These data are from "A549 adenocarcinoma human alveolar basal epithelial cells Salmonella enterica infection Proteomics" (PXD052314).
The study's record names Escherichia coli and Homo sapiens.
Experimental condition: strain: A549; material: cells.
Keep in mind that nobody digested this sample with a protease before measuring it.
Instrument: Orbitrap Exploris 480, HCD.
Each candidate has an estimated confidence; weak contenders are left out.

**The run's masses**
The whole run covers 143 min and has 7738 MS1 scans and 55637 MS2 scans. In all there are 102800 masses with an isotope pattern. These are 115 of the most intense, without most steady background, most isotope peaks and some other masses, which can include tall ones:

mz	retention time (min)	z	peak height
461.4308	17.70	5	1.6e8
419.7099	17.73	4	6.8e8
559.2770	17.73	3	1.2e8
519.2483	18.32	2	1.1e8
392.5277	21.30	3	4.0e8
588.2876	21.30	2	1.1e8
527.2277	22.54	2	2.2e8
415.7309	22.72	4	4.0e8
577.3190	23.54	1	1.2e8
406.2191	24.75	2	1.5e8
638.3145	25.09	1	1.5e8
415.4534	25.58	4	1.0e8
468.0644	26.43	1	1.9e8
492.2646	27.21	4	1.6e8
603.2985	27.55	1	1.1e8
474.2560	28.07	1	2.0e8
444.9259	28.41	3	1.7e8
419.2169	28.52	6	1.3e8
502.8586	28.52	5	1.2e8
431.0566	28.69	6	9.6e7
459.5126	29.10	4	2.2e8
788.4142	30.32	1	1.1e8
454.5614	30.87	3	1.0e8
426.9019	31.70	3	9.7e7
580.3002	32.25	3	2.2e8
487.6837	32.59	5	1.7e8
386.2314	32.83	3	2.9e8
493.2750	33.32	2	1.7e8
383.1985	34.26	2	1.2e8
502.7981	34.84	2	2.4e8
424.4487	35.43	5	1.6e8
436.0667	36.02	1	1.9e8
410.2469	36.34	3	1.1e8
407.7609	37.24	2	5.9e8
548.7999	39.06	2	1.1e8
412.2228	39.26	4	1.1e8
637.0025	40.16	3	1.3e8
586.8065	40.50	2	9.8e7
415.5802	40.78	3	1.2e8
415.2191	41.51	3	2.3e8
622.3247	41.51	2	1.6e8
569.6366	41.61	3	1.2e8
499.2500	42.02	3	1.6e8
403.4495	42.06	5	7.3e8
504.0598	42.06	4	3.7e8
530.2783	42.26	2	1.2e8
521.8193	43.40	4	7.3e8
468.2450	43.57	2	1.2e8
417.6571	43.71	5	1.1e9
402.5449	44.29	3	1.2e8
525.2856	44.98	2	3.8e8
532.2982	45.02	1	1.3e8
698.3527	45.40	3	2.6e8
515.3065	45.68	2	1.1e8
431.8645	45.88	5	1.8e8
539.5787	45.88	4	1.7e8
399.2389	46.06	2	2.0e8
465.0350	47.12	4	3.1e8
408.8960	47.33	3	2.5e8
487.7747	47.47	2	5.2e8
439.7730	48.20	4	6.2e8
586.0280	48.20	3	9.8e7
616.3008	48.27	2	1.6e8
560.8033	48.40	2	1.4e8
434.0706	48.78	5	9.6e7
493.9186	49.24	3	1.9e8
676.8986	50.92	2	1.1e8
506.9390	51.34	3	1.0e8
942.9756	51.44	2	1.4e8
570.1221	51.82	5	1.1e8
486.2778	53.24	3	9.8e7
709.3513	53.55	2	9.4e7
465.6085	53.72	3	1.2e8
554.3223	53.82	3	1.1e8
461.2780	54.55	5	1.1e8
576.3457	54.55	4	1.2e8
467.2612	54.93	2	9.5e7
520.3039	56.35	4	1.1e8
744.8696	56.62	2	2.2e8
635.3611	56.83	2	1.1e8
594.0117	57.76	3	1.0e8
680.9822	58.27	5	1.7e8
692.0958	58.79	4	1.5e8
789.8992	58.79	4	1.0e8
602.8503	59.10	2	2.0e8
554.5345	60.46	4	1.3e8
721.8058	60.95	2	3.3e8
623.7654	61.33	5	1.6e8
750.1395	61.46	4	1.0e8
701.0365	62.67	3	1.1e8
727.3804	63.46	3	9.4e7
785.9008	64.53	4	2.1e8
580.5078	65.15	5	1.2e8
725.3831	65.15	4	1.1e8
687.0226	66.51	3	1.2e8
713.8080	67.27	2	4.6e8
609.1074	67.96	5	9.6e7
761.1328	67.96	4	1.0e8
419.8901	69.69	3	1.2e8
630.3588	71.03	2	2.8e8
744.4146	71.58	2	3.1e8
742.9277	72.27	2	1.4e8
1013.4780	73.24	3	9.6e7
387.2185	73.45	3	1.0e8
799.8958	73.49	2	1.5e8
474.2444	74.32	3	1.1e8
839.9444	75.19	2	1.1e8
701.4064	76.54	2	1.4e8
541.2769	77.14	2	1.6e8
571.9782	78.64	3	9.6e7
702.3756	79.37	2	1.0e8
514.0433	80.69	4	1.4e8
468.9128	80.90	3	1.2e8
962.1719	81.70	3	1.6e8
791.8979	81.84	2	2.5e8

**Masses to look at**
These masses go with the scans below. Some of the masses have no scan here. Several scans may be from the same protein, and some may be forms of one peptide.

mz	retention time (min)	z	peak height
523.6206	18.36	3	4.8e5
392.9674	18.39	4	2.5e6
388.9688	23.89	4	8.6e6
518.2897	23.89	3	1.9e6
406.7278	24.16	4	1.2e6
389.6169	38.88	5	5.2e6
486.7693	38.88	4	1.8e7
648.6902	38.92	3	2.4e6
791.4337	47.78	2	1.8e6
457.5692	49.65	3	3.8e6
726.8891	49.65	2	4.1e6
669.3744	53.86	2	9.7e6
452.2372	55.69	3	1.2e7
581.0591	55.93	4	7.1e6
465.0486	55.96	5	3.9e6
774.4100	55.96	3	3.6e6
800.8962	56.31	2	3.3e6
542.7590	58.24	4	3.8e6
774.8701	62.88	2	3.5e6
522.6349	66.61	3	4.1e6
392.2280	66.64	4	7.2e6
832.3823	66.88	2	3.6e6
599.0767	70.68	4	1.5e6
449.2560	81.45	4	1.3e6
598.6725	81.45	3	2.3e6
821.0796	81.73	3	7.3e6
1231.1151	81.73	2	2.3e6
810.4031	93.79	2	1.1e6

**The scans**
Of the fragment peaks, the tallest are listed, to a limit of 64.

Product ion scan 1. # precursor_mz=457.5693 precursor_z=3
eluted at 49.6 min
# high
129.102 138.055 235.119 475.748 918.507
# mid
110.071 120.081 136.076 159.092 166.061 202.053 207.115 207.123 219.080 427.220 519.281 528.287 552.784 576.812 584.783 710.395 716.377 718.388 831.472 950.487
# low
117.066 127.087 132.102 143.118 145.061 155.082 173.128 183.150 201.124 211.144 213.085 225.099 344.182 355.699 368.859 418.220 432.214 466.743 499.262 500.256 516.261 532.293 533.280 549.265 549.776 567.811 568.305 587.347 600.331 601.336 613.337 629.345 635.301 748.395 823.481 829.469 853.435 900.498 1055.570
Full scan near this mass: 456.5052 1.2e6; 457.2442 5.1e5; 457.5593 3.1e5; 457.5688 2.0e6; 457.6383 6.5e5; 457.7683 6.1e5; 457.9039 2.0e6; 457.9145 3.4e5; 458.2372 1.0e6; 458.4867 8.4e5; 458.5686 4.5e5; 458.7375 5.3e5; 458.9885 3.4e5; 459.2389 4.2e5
Interpretation: AM[Oxidation]PHSIMRIDIA
Confidence in the match: 99%
Fragment annotation: 110.071 is imm(H); 155.082 is b(2)-CH4SO; 219.080 is b(2); 516.261 is int(MRID); 519.281 is y(9)-H2O^2; 528.287 is y(9)^2; 567.811 is y(10)-H2O^2; 568.305 is y(10)-NH3^2; 576.812 is y(10)^2; 584.783 is b(10)^2; 587.347 is y(5); 635.301 is b(6)-H2O; 718.388 is y(6); 831.472 is y(7); 900.498 is y(8)-H2O; 918.507 is y(8); 1055.570 is y(9)

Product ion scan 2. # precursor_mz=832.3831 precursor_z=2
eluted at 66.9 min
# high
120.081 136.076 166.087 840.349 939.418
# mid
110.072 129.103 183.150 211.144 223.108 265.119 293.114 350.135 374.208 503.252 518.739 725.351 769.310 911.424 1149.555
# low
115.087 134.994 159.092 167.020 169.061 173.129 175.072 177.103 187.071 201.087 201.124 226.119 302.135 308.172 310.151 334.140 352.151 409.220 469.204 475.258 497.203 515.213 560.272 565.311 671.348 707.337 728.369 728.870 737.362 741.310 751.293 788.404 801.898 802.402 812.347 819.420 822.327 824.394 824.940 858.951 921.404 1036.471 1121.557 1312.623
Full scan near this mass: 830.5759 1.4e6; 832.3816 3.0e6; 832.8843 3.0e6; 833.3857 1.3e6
Interpretation: DSGDGVTHAVPIYEGF
Confidence in the match: 99%
Fragment annotation: 110.072 is imm(H); 120.081 is imm(F); 136.076 is imm(Y); 166.087 is y(1); 169.061 is int(EG-H2O); 173.129 is int(VT-CO); 175.072 is a(2); 183.150 is int(PI-CO); 187.071 is int(EG); 201.124 is int(VT); 211.144 is int(PI); 223.108 is y(2); 265.119 is int(YE-CO); 293.114 is int(YE); 308.172 is int(HAV); 310.151 is int(THA); 334.140 is y(3)-H2O; 350.135 is int(YEG); 352.151 is y(3); 374.208 is int(PIY); 409.220 is int(VTHA); 497.203 is y(4)-H2O; 503.252 is int(PIYE); 515.213 is y(4); 518.739 is b(11)^2; 560.272 is int(PIYEG); 707.337 is y(6)-H2O; 725.351 is y(6); 769.310 is b(8); 840.349 is b(9); 911.424 is a(10); 921.404 is b(10)-H2O; 939.418 is b(10); 1036.471 is b(11); 1121.557 is a(12); 1149.555 is b(12); 1312.623 is b(13)

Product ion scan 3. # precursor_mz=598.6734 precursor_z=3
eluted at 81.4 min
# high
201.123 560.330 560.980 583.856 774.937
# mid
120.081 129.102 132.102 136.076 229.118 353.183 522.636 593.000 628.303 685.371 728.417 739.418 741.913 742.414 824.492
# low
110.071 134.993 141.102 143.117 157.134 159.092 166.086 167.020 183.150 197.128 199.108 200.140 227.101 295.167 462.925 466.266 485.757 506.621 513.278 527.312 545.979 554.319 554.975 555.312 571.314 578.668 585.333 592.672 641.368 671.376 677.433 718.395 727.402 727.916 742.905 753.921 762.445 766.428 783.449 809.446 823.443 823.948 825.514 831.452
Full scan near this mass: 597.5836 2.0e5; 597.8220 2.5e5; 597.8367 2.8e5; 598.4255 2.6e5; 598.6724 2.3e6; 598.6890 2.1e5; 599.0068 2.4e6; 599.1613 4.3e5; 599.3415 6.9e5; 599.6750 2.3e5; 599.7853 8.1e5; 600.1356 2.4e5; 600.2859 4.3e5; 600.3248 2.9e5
Interpretation: DIAGRDVSRFLRLYL
Confidence in the match: 99%
Fragment annotation: 120.081 is imm(F); 132.102 is y(1); 136.076 is imm(Y); 201.123 is a(2); 229.118 is b(2); 295.167 is y(2); 485.757 is b(9)^2; 513.278 is b(5); 522.636 is y(13)^3; 560.330 is y(14)^3; 583.856 is y(9)^2; 592.672 is prec-H2O^3; 593.000 is prec-NH3^3; 628.303 is b(6); 641.368 is y(10)^2; 677.433 is y(5); 685.371 is b(12)-NH3^2; 739.418 is y(12)-NH3^2; 741.913 is b(13)-NH3^2; 742.414 is b(13)-NH3^2 13C; 774.937 is y(13)-NH3^2; 783.449 is y(13)^2; 823.443 is b(14)-NH3^2; 823.948 is b(14)-NH3^2 13C

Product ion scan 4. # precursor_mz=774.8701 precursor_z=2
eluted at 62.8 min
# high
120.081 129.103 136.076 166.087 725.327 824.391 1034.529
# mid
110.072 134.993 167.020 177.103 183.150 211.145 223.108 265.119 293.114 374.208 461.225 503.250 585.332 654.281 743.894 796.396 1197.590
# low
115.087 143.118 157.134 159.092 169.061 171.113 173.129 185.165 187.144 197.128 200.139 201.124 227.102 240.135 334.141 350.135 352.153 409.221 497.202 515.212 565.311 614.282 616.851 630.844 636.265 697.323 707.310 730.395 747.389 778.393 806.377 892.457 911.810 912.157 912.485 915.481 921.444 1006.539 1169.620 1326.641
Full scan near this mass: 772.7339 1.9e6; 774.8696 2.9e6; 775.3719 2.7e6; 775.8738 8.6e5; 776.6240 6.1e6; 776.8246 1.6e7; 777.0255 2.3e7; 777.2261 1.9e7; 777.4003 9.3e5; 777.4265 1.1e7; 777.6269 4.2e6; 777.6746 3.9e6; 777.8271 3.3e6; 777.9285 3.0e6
Compared with scan 2, the neutral mass is about 115.03 Da lighter. Shared peaks include scan 2's y(1), y(2), y(3) and y(4). Moved by the same mass, divided by the ion's charge: scan 2's b(8) to 654.281 (b(7) here), b(9) to 725.327 (b(8) here), b(10) to 824.391 (b(9) here), b(11) to 921.444 (b(10) here), b(11)^2 to 461.225 (b(10)^2 here).
Interpretation: SGDGVTHAVPIYEGF
Confidence in the match: 99%
Fragment annotation: 110.072 is imm(H); 120.081 is imm(F); 136.076 is imm(Y); 143.118 is int(AV-CO); 166.087 is y(1); 171.113 is int(AV); 173.129 is int(VT-CO); 183.150 is int(PI-CO); 197.128 is int(VP); 201.124 is int(VT); 211.145 is int(PI); 223.108 is y(2); 265.119 is int(YE-CO); 293.114 is int(YE); 334.141 is y(3)-H2O; 350.135 is int(YEG); 352.153 is y(3); 374.208 is int(PIY); 409.221 is int(VTHA); 461.225 is b(10)^2; 497.202 is y(4)-H2O; 503.250 is int(PIYE); 515.212 is y(4); 654.281 is b(7); 697.323 is a(8); 707.310 is b(8)-H2O; 725.327 is b(8); 796.396 is a(9); 806.377 is b(9)-H2O; 824.391 is b(9); 921.444 is b(10); 1006.539 is a(11); 1034.529 is b(11); 1197.590 is b(12); 1326.641 is b(13)

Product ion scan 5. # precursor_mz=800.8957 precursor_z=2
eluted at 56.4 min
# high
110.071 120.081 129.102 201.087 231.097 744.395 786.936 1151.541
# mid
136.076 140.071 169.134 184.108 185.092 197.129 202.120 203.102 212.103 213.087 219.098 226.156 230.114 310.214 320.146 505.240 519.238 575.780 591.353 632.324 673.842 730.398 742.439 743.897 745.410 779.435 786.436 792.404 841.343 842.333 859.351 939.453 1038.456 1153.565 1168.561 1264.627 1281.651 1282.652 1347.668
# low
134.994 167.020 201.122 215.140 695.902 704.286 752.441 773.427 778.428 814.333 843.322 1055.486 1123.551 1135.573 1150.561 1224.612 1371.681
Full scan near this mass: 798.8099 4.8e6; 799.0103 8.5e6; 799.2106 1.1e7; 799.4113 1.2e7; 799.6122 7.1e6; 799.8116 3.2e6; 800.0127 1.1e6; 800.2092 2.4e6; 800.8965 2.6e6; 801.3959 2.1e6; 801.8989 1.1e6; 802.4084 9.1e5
Interpretation: QTFSEEHPVLLTEA
Confidence in the match: 99%
Fragment annotation: 110.071 is imm(H); 120.081 is imm(F); 169.134 is int(PV-CO); 197.129 is int(PV); 201.087 is y(2)-H2O; 202.120 is a(2); 203.102 is int(TE-CO); 212.103 is b(2)-H2O; 213.087 is b(2)-NH3; 215.140 is int(LT); 219.098 is y(2); 230.114 is b(2); 231.097 is int(TE); 310.214 is int(PVL); 320.146 is y(3); 519.238 is b(9)-H2O^2; 575.780 is b(10)-H2O^2; 632.324 is b(11)-H2O^2; 704.286 is b(6)-H2O; 742.439 is y(7); 841.343 is b(7)-H2O; 842.333 is b(7)-NH3; 1038.456 is b(9)-NH3; 1055.486 is b(9); 1150.561 is b(10)-H2O; 1151.541 is b(10)-NH3; 1168.561 is b(10); 1224.612 is y(11); 1264.627 is b(11)-NH3; 1281.651 is b(11); 1282.652 is b(11) 13C; 1371.681 is y(12)

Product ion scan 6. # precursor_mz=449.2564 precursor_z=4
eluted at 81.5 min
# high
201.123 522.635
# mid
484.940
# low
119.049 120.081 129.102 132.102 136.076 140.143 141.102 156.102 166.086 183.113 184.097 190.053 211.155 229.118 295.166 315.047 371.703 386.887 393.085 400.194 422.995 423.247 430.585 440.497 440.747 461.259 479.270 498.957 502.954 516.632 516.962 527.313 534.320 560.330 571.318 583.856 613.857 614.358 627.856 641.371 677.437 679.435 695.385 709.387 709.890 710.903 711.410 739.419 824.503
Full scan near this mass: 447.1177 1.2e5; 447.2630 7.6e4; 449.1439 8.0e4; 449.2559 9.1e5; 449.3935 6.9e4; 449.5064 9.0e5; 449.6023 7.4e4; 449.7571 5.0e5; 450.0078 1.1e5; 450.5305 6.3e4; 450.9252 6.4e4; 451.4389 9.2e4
Same neutral mass as scan 3, in a different charge state and at about the same time. The peaks in common include that scan's b(2), y(1), y(2), y(5), y(9)^2, y(10)^2, y(13)^3 and y(14)^3.
Interpretation: DIAGRDVSRFLRLYL
Confidence in the match: 99%
Fragment annotation: 120.081 is imm(F); 132.102 is y(1); 136.076 is imm(Y); 201.123 is a(2); 229.118 is b(2); 295.166 is y(2); 400.194 is int(AGRD); 498.957 is y(12)^3; 522.635 is y(13)^3; 534.320 is y(8)^2; 560.330 is y(14)^3; 583.856 is y(9)^2; 641.371 is y(10)^2; 677.437 is y(5); 710.903 is y(11)-NH3^2; 711.410 is y(11)-NH3^2 13C; 739.419 is y(12)-NH3^2; 824.503 is y(6)

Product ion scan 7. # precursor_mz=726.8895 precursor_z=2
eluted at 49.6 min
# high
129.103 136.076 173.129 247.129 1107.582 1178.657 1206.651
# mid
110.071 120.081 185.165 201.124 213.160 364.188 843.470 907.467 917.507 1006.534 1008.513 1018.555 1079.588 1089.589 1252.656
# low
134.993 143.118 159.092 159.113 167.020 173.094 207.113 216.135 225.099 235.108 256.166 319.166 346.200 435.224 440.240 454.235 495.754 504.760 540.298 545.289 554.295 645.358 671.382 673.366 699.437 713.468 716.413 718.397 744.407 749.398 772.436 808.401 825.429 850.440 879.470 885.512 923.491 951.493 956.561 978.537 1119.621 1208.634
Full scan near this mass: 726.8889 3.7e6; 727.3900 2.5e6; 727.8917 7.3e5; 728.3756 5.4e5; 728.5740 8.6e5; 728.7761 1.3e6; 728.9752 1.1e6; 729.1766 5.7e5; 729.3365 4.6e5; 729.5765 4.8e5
Interpretation: SLYATGRTTGVVLD
Confidence in the match: 99%
Fragment annotation: 136.076 is imm(Y); 173.094 is int(AT); 173.129 is a(2); 185.165 is int(VL-CO); 201.124 is b(2); 207.113 is int(YA-CO); 213.160 is int(VL); 235.108 is int(YA); 247.129 is y(2); 256.166 is int(GVV); 346.200 is y(3); 364.188 is b(3); 435.224 is b(4); 495.754 is b(10)-H2O^2; 504.760 is b(10)^2; 554.295 is b(11)^2; 749.398 is b(7); 850.440 is b(8); 917.507 is y(9); 923.491 is a(9); 951.493 is b(9); 1008.513 is b(10); 1018.555 is y(10); 1079.588 is a(11); 1089.589 is y(11); 1107.582 is b(11); 1178.657 is a(12); 1206.651 is b(12); 1252.656 is y(12)

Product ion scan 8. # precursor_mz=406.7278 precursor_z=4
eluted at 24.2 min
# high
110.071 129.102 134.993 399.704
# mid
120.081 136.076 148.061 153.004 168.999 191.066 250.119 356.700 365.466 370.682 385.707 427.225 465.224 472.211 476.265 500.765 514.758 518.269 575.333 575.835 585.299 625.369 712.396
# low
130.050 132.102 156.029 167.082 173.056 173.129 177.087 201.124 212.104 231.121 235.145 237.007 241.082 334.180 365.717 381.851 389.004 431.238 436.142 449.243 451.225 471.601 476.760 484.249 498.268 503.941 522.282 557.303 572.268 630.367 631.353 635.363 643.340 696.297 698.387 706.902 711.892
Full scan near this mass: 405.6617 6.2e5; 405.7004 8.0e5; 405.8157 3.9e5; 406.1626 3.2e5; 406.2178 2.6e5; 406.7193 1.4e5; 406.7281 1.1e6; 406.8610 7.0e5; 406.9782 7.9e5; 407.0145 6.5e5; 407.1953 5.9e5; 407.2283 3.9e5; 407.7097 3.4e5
Interpretation: PNYVGRPKHVRVMA
Confidence in the match: 90%
Fragment annotation: 110.071 is imm(H); 136.076 is imm(Y); 212.104 is b(2); 356.700 is y(6)^2; 471.601 is y(12)^3; 476.265 is y(4); 575.333 is y(5); 575.835 is y(10)^2; 625.369 is y(11)^2; 698.387 is y(12)-NH3^2; 706.902 is y(12)^2; 712.396 is y(6)

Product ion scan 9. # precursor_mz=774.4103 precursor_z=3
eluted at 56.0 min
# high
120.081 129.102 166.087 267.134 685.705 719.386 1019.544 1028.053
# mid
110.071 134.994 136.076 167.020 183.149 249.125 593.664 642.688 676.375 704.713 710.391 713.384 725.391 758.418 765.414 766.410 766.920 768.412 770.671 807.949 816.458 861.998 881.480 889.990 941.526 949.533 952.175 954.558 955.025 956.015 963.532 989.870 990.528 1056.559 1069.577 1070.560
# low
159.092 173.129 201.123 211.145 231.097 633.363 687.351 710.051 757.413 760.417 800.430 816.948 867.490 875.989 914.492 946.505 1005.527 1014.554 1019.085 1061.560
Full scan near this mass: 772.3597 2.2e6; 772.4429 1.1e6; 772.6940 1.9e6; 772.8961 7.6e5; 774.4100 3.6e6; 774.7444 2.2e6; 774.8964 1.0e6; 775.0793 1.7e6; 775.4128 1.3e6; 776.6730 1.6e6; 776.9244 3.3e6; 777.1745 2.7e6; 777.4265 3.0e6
Interpretation: PLNPRKNRERAAEVFFETF
Confidence in the match: 90%
Fragment annotation: 120.081 is imm(F); 166.087 is y(1); 183.149 is a(2); 211.145 is b(2); 231.097 is int(ET); 249.125 is y(2)-H2O; 267.134 is y(2); 758.418 is b(13)-NH3^2; 766.920 is b(13)^2; 768.412 is prec-H2O^3; 807.949 is b(14)-NH3^2; 816.458 is b(14)^2; 881.480 is b(15)-NH3^2; 889.990 is b(15)^2; 955.025 is b(16)-NH3^2; 963.532 is b(16)^2; 1019.544 is b(17)-NH3^2; 1028.053 is b(17)^2; 1069.577 is b(18)-H2O^2

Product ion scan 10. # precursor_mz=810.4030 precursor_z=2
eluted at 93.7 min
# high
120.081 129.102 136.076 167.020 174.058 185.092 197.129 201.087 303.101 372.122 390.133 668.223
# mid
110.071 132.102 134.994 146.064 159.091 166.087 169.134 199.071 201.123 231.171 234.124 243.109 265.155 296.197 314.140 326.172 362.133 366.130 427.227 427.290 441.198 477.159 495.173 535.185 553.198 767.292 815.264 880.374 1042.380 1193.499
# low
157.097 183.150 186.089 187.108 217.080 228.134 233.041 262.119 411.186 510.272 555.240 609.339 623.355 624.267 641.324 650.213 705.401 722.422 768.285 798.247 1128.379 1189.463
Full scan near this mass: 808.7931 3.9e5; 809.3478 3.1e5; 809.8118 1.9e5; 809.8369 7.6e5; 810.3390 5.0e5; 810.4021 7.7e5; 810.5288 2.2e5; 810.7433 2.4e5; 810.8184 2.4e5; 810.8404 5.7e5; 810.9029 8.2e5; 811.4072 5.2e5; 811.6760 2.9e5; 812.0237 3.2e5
Interpretation: [Acetyl]-MESYDVIANQPVVI
Confidence in the match: 99%
Fragment annotation: 132.102 is y(1); 136.076 is imm(Y); 146.064 is a(1); 174.058 is b(1); 231.171 is y(2); 296.197 is int(PVV); 303.101 is b(2); 366.130 is int(SYD); 372.122 is b(3)-H2O; 390.133 is b(3); 427.290 is y(4); 495.173 is int(ESYD); 535.185 is b(4)-H2O; 553.198 is b(4); 650.213 is b(5)-H2O; 668.223 is b(5); 767.292 is b(6); 880.374 is b(7)

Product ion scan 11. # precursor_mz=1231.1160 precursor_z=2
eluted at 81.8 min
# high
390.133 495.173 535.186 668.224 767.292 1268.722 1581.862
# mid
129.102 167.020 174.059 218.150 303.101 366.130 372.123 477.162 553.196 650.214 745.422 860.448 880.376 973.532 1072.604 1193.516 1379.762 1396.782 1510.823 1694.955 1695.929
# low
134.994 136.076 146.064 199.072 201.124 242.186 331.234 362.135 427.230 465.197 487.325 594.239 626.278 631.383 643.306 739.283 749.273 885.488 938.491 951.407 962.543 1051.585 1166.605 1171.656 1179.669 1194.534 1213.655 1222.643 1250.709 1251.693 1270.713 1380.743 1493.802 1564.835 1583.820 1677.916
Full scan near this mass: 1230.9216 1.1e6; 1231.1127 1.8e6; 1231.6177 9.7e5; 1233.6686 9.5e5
Against scan 10, this peptide measures about 841.43 Da heavier. Recurring here: scan 10's b(1), b(2), b(3), b(4), b(5), b(6) and b(7). Shifted by that mass: scan 10's y(1) to 973.532 (y(10) here), y(2) to 1072.604 (y(11) here), y(4) to 1268.722 (y(13) here).
Interpretation: [Acetyl]-MESYDVIANQPVVIDNGSGVIKA
Confidence in the match: 99%
Fragment annotation: 136.076 is imm(Y); 146.064 is a(1); 174.059 is b(1); 201.124 is y(2)-NH3; 218.150 is y(2); 242.186 is int(IK); 303.101 is b(2); 331.234 is y(3); 362.135 is a(3); 366.130 is int(SYD); 372.123 is b(3)-H2O; 390.133 is b(3); 427.230 is int(IANQ); 465.197 is int(SYDV); 487.325 is y(5); 495.173 is int(ESYD); 535.186 is b(4)-H2O; 553.196 is b(4); 631.383 is y(7); 650.214 is b(5)-H2O; 668.224 is b(5); 745.422 is y(8); 767.292 is b(6); 860.448 is y(9); 880.376 is b(7); 951.407 is b(8); 973.532 is y(10); 1072.604 is y(11); 1193.516 is b(10); 1250.709 is y(13)-H2O; 1251.693 is y(13)-NH3; 1268.722 is y(13); 1379.762 is y(14)-NH3; 1396.782 is y(14); 1493.802 is y(15)-NH3; 1510.823 is y(15); 1564.835 is y(16)-NH3; 1581.862 is y(16); 1677.916 is y(17)-NH3; 1694.955 is y(17)

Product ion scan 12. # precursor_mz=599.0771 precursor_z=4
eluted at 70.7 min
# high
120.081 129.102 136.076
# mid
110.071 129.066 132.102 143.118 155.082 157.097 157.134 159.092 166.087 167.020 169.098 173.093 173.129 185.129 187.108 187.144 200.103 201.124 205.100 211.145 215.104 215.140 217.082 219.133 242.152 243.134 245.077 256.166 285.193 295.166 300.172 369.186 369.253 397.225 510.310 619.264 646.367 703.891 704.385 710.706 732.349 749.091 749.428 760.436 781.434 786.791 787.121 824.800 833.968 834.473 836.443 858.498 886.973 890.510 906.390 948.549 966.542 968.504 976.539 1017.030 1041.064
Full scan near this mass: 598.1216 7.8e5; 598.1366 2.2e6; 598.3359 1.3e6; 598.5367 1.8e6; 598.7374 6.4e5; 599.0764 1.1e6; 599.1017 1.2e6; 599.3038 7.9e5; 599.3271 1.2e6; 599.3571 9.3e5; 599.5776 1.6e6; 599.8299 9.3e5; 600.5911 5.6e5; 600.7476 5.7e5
Interpretation: AGALEGDIFIGPKAEEHRGLLSI
Confidence in the match: 90%
Fragment annotation: 110.071 is imm(H); 120.081 is imm(F); 129.066 is b(2); 132.102 is y(1); 200.103 is b(3); 201.124 is y(2)-H2O; 219.133 is y(2); 242.152 is int(GAL); 703.891 is y(13)^2; 760.436 is y(14)^2; 833.968 is y(15)^2; 834.473 is y(15)^2 13C; 890.510 is y(16)^2; 976.539 is y(18)^2; 1041.064 is y(19)^2

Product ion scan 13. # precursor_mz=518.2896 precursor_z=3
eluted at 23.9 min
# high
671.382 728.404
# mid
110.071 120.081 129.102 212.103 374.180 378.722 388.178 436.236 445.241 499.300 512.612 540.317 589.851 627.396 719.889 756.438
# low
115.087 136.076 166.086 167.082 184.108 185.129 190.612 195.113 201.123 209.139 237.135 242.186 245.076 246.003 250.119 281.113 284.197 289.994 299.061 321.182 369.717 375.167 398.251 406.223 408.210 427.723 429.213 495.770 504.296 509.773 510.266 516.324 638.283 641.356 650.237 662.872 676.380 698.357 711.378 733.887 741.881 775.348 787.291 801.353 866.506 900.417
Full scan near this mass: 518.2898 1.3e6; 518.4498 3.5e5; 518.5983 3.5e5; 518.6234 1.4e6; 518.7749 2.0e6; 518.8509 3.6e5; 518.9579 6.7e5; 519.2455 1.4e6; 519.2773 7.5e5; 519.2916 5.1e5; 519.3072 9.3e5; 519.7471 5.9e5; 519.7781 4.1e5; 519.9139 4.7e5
Compared with scan 8, this peptide measures about 71.04 Da lighter. Recurring here: that scan's b(2). Moved by the same mass, divided by the ion's charge: scan 8's y(5) to 504.296 (y(4) here), y(6) to 641.356 (y(5) here), y(6)^2 to 321.182 (y(5)^2 here), y(10)^2 to 540.317 (y(9)^2 here), y(11)^2 to 589.851 (y(10)^2 here).
Interpretation: PNYVGRPKHVRVM
Confidence in the match: 99%
Fragment annotation: 110.071 is imm(H); 136.076 is imm(Y); 184.108 is a(2); 209.139 is int(HV-CO); 212.103 is b(2); 237.135 is int(HV); 321.182 is y(5)^2; 375.167 is b(3); 504.296 is y(4); 512.612 is prec-NH3^3; 540.317 is y(9)^2; 589.851 is y(10)^2; 641.356 is y(5); 662.872 is y(11)-NH3^2; 671.382 is y(11)^2; 719.889 is y(12)-NH3^2; 728.404 is y(12)^2; 866.506 is y(7)
Likely interfering peptide: RQITKEDF, charge 2, m/z 518.78; its peaks: 166.086 is y(1); 281.113 is y(2); 398.251 is b(3); 499.300 is b(4); 627.396 is b(5); 756.438 is b(6)

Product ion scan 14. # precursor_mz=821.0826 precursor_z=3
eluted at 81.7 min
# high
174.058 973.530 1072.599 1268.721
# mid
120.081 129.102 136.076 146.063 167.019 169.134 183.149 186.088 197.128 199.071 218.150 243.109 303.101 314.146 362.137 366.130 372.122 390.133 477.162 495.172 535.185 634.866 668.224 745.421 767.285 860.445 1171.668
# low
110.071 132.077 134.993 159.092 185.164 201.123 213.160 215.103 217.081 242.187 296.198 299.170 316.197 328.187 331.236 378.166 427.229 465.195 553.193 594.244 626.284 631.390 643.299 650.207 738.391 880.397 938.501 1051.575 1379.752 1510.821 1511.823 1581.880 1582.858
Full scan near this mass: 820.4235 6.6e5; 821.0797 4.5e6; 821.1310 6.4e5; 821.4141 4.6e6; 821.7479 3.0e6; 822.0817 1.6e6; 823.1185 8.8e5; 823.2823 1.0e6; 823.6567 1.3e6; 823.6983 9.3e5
The same neutral mass as scan 11, in a different charge state and at about the same time. Shared peaks include that scan's y(2), y(3), y(8), y(9), y(10), y(11), y(13) and y(15).
Interpretation: [Acetyl]-MESYDVIANQPVVIDNGSGVIKA
Confidence in the match: 99%
Fragment annotation: 136.076 is imm(Y); 146.063 is a(1); 169.134 is int(PV-CO); 174.058 is b(1); 185.164 is int(VI-CO); 186.088 is int(AN); 197.128 is int(PV); 199.071 is int(ES-H2O); 201.123 is y(2)-NH3; 213.160 is int(VI); 215.103 is int(DV); 217.081 is int(ES); 218.150 is y(2); 242.187 is int(IK); 243.109 is int(NQ); 296.198 is int(PVV); 299.170 is int(IAN); 303.101 is b(2); 314.146 is int(ANQ); 328.187 is int(DVI); 331.236 is y(3); 362.137 is a(3); 366.130 is int(SYD); 372.122 is b(3)-H2O; 378.166 is int(YDV); 390.133 is b(3); 427.229 is int(IANQ); 465.195 is int(SYDV); 495.172 is int(ESYD); 535.185 is b(4)-H2O; 553.193 is b(4); 634.866 is y(13)^2; 650.207 is b(5)-H2O; 668.224 is b(5); 745.421 is y(8); 767.285 is b(6); 860.445 is y(9); 973.530 is y(10); 1072.599 is y(11); 1171.668 is y(12); 1268.721 is y(13); 1379.752 is y(14)-NH3; 1510.821 is y(15); 1511.823 is y(15) 13C

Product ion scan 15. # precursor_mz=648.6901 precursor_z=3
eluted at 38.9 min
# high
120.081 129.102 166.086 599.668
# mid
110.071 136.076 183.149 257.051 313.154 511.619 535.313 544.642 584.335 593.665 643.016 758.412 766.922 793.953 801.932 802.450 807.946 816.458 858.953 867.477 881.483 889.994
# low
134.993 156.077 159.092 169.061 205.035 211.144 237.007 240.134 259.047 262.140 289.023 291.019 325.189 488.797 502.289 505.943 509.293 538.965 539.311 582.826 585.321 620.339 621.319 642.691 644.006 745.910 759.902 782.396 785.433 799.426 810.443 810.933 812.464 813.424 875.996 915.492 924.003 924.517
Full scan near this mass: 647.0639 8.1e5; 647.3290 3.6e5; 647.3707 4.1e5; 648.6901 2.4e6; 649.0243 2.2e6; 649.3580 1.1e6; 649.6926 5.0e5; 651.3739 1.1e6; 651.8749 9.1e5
Against scan 9, this peptide measures about 377.16 Da lighter. The peaks in common include that scan's b(2), b(13)^2, b(14)^2, b(15)^2 and y(1).
Interpretation: PLNPRKNRERAAEVFF
Confidence in the match: 90%
Fragment annotation: 120.081 is imm(F); 166.086 is y(1); 183.149 is a(2); 211.144 is b(2); 313.154 is y(2); 325.189 is b(3); 488.797 is b(8)^2; 642.691 is prec-H2O^3; 643.016 is prec-NH3^3; 758.412 is b(13)-NH3^2; 766.922 is b(13)^2; 801.932 is y(13)-NH3^2; 807.946 is b(14)-NH3^2; 810.443 is y(13)^2; 816.458 is b(14)^2; 858.953 is y(14)-NH3^2; 881.483 is b(15)-NH3^2; 889.994 is b(15)^2; 915.492 is y(15)-NH3^2; 924.003 is y(15)^2

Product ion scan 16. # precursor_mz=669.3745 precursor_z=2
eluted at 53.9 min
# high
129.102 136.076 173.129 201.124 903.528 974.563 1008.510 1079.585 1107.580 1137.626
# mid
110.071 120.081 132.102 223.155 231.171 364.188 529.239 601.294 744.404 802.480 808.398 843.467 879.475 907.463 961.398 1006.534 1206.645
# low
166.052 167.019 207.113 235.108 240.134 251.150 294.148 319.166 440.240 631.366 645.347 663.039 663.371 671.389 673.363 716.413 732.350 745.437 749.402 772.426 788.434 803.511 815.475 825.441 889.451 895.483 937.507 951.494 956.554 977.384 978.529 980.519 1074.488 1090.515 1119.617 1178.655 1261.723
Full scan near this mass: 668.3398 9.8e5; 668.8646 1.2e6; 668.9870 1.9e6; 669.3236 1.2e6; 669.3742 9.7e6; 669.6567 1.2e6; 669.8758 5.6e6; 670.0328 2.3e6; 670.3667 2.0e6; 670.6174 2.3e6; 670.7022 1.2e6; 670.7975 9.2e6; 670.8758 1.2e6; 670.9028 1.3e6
Compared with scan 7, this peptide measures about 115.03 Da lighter. Recurring here: scan 7's b(2), b(3), b(7), b(9), b(10), b(11) and b(12). Shifted by that mass: scan 7's y(2) to 132.102 (y(1) here), y(3) to 231.171 (y(2) here), y(9) to 802.480 (y(8) here), y(10) to 903.528 (y(9) here), y(11) to 974.563 (y(10) here).
Interpretation: SLYATGRTTGVVL
Confidence in the match: 99%
Fragment annotation: 132.102 is y(1); 136.076 is imm(Y); 173.129 is a(2); 201.124 is b(2); 207.113 is int(YA-CO); 231.171 is y(2); 235.108 is int(YA); 364.188 is b(3); 749.402 is b(7); 802.480 is y(8); 903.528 is y(9); 951.494 is b(9); 956.554 is y(10)-H2O; 974.563 is y(10); 980.519 is a(10); 1008.510 is b(10); 1079.585 is a(11); 1107.580 is b(11); 1119.617 is y(11)-H2O; 1137.626 is y(11); 1178.655 is a(12); 1206.645 is b(12)

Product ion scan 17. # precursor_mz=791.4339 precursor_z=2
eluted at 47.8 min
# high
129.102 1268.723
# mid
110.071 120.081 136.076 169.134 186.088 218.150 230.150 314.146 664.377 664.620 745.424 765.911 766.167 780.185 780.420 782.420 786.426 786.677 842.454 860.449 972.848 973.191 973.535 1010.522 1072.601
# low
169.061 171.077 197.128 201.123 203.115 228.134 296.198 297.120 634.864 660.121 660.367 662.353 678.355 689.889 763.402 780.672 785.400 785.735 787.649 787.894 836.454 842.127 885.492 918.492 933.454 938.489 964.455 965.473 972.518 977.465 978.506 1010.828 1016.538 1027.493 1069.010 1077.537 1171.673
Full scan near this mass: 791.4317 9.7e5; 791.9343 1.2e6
Compared with scan 11, this peptide measures about 879.36 Da lighter. The peaks in common include scan 11's y(2), y(8), y(9), y(10), y(11) and y(13). Moved by the same mass: scan 11's b(10) to 314.146 (b(3) here).
Interpretation: ANQPVVIDNGSGVIKA
Confidence in the match: 99%
Fragment annotation: 169.061 is b(2)-NH3; 186.088 is b(2); 201.123 is y(2)-NH3; 218.150 is y(2); 296.198 is int(PVV); 297.120 is b(3)-NH3; 314.146 is b(3); 634.864 is y(13)^2; 689.889 is y(14)-H2O^2; 745.424 is y(8); 860.449 is y(9); 973.535 is y(10); 1072.601 is y(11); 1077.537 is b(11)-H2O; 1171.673 is y(12); 1268.723 is y(13)

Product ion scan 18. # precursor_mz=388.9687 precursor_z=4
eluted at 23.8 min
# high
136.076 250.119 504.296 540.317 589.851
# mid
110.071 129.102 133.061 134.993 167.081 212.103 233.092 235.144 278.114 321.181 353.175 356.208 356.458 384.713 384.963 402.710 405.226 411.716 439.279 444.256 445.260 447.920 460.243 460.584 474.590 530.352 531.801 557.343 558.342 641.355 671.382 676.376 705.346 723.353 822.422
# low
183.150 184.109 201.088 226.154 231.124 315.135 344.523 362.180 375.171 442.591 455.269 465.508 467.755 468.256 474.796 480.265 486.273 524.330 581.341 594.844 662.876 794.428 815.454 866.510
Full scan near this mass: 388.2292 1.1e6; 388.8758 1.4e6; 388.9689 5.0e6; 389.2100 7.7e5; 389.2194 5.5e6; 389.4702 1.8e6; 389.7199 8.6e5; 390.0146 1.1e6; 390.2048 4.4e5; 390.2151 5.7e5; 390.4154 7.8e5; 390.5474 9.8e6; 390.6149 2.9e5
Same neutral mass as scan 13, in a different charge state and at about the same time. Shared peaks include that scan's b(2), y(4), y(5), y(5)^2, y(7), y(9)^2, y(10)^2 and y(11)^2.
Interpretation: PNYVGRPKHVRVM
Confidence in the match: 99%
Fragment annotation: 110.071 is imm(H); 136.076 is imm(Y); 184.109 is a(2); 212.103 is b(2); 226.154 is int(PK); 250.119 is int(NY-CO); 278.114 is int(NY); 321.181 is y(5)^2; 384.713 is prec-NH3^4; 384.963 is prec-NH3^4 13C; 405.226 is y(3); 439.279 is int(GRPK); 447.920 is y(11)^3; 504.296 is y(4); 531.801 is y(9)-NH3^2; 540.317 is y(9)^2; 581.341 is y(10)-NH3^2; 589.851 is y(10)^2; 641.355 is y(5); 671.382 is y(11)^2; 866.510 is y(7)

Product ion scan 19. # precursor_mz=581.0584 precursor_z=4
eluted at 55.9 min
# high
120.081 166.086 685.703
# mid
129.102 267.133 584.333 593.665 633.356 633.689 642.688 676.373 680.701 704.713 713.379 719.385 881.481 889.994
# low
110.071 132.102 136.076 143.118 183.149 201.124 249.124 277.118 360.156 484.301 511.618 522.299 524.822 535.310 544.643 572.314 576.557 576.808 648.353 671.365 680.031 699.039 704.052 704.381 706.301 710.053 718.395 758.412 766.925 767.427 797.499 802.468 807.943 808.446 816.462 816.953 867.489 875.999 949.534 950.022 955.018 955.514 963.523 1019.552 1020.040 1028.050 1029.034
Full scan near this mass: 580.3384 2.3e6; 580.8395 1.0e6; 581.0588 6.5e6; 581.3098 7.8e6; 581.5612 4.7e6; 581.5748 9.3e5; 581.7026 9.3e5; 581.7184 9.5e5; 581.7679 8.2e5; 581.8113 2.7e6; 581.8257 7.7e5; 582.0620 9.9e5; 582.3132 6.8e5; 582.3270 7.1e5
The same neutral mass as scan 9, at another charge and at about the same time. Shared peaks include that scan's b(13)^2, b(14)^2, b(15)^2, b(16)^2, b(17)^2, y(1) and y(2).
Interpretation: PLNPRKNRERAAEVFFETF
Confidence in the match: 90%
Fragment annotation: 120.081 is imm(F); 166.086 is y(1); 183.149 is a(2); 249.124 is y(2)-H2O; 267.133 is y(2); 277.118 is int(FE); 511.618 is b(13)^3; 544.643 is b(14)^3; 576.557 is prec-H2O^4; 576.808 is prec-NH3^4; 593.665 is b(15)^3; 642.688 is b(16)^3; 685.703 is b(17)^3; 719.385 is b(18)^3; 758.412 is b(13)-NH3^2; 766.925 is b(13)^2; 767.427 is b(13)^2 13C; 802.468 is b(7)-H2O; 807.943 is b(14)-NH3^2; 808.446 is b(14)-NH3^2 13C; 816.462 is b(14)^2; 881.481 is b(15)-NH3^2; 889.994 is b(15)^2; 955.018 is b(16)-NH3^2; 955.514 is b(16)-NH3^2 13C; 963.523 is b(16)^2; 1028.050 is b(17)^2

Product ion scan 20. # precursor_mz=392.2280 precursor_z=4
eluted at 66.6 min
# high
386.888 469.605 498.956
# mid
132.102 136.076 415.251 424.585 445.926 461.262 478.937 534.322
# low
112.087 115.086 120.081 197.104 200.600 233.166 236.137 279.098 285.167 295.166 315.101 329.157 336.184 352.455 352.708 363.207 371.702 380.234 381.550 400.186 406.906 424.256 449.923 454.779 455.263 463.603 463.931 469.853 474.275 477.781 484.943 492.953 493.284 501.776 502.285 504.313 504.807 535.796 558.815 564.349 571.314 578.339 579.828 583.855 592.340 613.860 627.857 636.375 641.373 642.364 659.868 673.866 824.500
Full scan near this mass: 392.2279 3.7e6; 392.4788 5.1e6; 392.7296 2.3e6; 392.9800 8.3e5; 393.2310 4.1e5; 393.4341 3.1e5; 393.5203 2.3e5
Compared with scan 6, this peptide measures about 228.11 Da lighter. Shared peaks include that scan's y(1), y(2), y(6), y(8)^2, y(9)^2, y(10)^2 and y(12)^3.
Interpretation: AGRDVSRFLRLYL
Confidence in the match: 99%
Fragment annotation: 112.087 is imm(R-NH3); 120.081 is imm(F); 132.102 is y(1); 136.076 is imm(Y); 200.600 is b(4)^2; 285.167 is b(3); 295.166 is y(2); 329.157 is int(GRD); 371.702 is b(7)^2; 386.888 is b(10)^3; 424.585 is b(11)^3; 478.937 is b(12)^3; 498.956 is y(12)^3; 501.776 is b(9)^2; 534.322 is y(8)^2; 564.349 is y(4); 571.314 is b(10)-NH3^2; 579.828 is b(10)^2; 583.855 is y(9)^2; 627.857 is b(11)-NH3^2; 636.375 is b(11)^2; 641.373 is y(10)^2; 824.500 is y(6)

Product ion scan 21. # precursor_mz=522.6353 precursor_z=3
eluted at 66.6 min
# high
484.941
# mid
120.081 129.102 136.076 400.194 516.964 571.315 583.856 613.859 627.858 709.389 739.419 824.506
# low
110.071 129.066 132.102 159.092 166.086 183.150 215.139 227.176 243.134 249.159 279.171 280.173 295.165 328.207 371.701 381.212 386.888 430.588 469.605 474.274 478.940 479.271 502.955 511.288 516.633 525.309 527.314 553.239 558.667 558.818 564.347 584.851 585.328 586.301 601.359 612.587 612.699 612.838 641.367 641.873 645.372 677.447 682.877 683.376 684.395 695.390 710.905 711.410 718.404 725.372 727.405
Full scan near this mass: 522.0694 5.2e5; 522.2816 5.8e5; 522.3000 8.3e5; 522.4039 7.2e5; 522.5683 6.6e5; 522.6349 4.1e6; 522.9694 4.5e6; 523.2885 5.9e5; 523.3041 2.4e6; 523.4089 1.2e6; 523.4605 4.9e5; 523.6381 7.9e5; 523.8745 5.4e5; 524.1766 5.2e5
The same neutral mass as scan 20, at another charge and at about the same time. The peaks in common include scan 20's b(7)^2, y(1), y(2), y(4), y(6), y(9)^2 and y(10)^2.
Interpretation: AGRDVSRFLRLYL
Confidence in the match: 99%
Fragment annotation: 120.081 is imm(F); 129.066 is b(2); 132.102 is y(1); 136.076 is imm(Y); 295.165 is y(2); 371.701 is b(7)^2; 400.194 is b(4); 516.633 is prec-H2O^3; 516.964 is prec-NH3^3; 564.347 is y(4); 571.315 is b(10)-NH3^2; 583.856 is y(9)^2; 627.858 is b(11)-NH3^2; 641.367 is y(10)^2; 641.873 is y(10)^2 13C; 709.389 is b(12)-NH3^2; 710.905 is y(11)-NH3^2; 711.410 is y(11)-NH3^2 13C; 725.372 is b(7)-NH3; 739.419 is y(12)-NH3^2; 824.506 is y(6)

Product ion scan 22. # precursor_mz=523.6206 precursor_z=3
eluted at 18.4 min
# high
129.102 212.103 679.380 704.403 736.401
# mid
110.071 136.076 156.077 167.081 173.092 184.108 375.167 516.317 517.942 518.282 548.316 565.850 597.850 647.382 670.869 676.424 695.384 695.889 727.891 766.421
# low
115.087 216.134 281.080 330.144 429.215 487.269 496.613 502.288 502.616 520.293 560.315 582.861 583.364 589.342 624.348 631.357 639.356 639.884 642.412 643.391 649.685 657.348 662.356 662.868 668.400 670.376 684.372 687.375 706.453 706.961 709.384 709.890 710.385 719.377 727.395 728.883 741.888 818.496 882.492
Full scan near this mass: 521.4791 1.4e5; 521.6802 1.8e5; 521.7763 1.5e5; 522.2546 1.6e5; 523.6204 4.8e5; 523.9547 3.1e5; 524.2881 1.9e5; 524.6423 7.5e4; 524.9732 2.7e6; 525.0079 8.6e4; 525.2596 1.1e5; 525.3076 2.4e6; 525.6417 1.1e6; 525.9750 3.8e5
Compared with scan 13, this peptide measures about 15.99 Da heavier. Recurring here: that scan's b(2) and b(3). Shifted by that mass, divided by the ion's charge: scan 13's y(4) to 520.293, y(5) to 657.348, y(7) to 882.492, y(9)^2 to 548.316, y(10)^2 to 597.850.
Interpretation: PNYVGRPKHVRVM[Oxidation]
Confidence in the match: 99%
Fragment annotation: 110.071 is imm(H); 136.076 is imm(Y); 184.108 is a(2); 212.103 is b(2); 375.167 is b(3); 502.288 is prec-CH4SO^3; 516.317 is y(9)-CH4SO^2; 517.942 is prec-NH3^3; 520.293 is y(4); 548.316 is y(9)^2; 565.850 is y(10)-CH4SO^2; 589.342 is y(10)-NH3^2; 597.850 is y(10)^2; 647.382 is y(11)-CH4SO^2; 657.348 is y(5); 670.869 is y(11)-NH3^2; 679.380 is y(11)^2; 704.403 is y(12)-CH4SO^2; 727.891 is y(12)-NH3^2; 736.401 is y(12)^2; 818.496 is y(7)-CH4SO; 882.492 is y(7)

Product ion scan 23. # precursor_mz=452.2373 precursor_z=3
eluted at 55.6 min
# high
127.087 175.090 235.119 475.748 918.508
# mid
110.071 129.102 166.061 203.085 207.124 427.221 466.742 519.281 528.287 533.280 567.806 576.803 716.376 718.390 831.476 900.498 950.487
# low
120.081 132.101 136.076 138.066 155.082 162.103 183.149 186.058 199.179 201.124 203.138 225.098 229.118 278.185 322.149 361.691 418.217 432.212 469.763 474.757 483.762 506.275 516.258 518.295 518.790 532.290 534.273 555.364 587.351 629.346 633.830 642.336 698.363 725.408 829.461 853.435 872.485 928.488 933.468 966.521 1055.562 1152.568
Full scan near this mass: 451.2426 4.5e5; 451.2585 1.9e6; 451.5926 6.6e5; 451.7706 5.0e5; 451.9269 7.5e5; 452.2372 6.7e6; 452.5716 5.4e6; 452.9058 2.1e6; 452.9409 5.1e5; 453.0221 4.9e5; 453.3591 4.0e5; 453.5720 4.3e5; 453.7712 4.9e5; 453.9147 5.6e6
Relative to scan 1, the neutral mass is about 16.00 Da lighter. Shared peaks include scan 1's y(5), y(6), y(7), y(8), y(9) and y(9)^2. Moved by the same mass: scan 1's b(2) to 203.085.
Interpretation: AMPHSIMRIDIA
Confidence in the match: 99%
Fragment annotation: 110.071 is imm(H); 175.090 is a(2); 201.124 is int(SI); 203.085 is b(2); 203.138 is y(2); 207.124 is int(PH-CO); 225.098 is int(HS); 229.118 is int(ID); 235.119 is int(PH); 322.149 is int(PHS); 516.258 is int(MRID); 528.287 is y(9)^2; 567.806 is y(10)-H2O^2; 587.351 is y(5); 642.336 is y(11)^2; 718.390 is y(6); 831.476 is y(7); 900.498 is y(8)-H2O; 918.508 is y(8); 1055.562 is y(9); 1152.568 is b(10)

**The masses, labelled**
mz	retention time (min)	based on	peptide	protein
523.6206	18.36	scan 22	PNYVGRPKHVRVM[Oxidation]	ACTR1A
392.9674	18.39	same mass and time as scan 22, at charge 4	PNYVGRPKHVRVM[Oxidation]	ACTR1A
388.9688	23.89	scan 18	PNYVGRPKHVRVM	ACTR1A
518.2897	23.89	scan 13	PNYVGRPKHVRVM	ACTR1A
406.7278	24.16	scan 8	PNYVGRPKHVRVMA	ACTR1A
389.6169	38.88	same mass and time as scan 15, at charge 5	PLNPRKNRERAAEVFF	ACTR1A
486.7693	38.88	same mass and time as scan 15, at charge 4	PLNPRKNRERAAEVFF	ACTR1A
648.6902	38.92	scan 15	PLNPRKNRERAAEVFF	ACTR1A
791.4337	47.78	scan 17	ANQPVVIDNGSGVIKA	ACTR1A (or a close relative)
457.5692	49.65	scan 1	AM[Oxidation]PHSIMRIDIA	ACTR1A
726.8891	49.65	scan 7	SLYATGRTTGVVLD	ACTR1A (or a close relative)
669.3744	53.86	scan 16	SLYATGRTTGVVL	ACTR1A (or a close relative)
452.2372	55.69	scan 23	AMPHSIMRIDIA	ACTR1A
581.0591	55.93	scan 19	PLNPRKNRERAAEVFFETF	ACTR1A
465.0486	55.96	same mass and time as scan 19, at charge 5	PLNPRKNRERAAEVFFETF	ACTR1A
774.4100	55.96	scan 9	PLNPRKNRERAAEVFFETF	ACTR1A
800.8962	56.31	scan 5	QTFSEEHPVLLTEA	ACTR1A (or a close relative)
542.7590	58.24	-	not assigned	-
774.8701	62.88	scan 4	SGDGVTHAVPIYEGF	ACTR1A (or a close relative)
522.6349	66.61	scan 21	AGRDVSRFLRLYL	ACTR1A
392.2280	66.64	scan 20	AGRDVSRFLRLYL	ACTR1A
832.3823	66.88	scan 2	DSGDGVTHAVPIYEGF	ACTR1A (or a close relative)
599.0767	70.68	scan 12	AGALEGDIFIGPKAEEHRGLLSI	ACTR1A
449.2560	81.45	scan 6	DIAGRDVSRFLRLYL	ACTR1A
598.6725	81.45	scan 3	DIAGRDVSRFLRLYL	ACTR1A
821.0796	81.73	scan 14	[Acetyl]-MESYDVIANQPVVIDNGSGVIKA	ACTR1A
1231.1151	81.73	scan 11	[Acetyl]-MESYDVIANQPVVIDNGSGVIKA	ACTR1A
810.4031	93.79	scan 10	[Acetyl]-MESYDVIANQPVVI	ACTR1A

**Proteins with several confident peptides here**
- Scans 1, 2, 3, 4, 5, 6, 7, 8, 9, 10, 11, 12, 13, 14, 15, 16, 17, 18, 19, 20, 21, 22 and 23: 16 peptides of Alpha-centractin (ACTR1A, P61163). These scans cover residues 1-23, 36-71, 100-132 and 146-198 of its 376 residues. 6 of the peptides could also come from a close relative.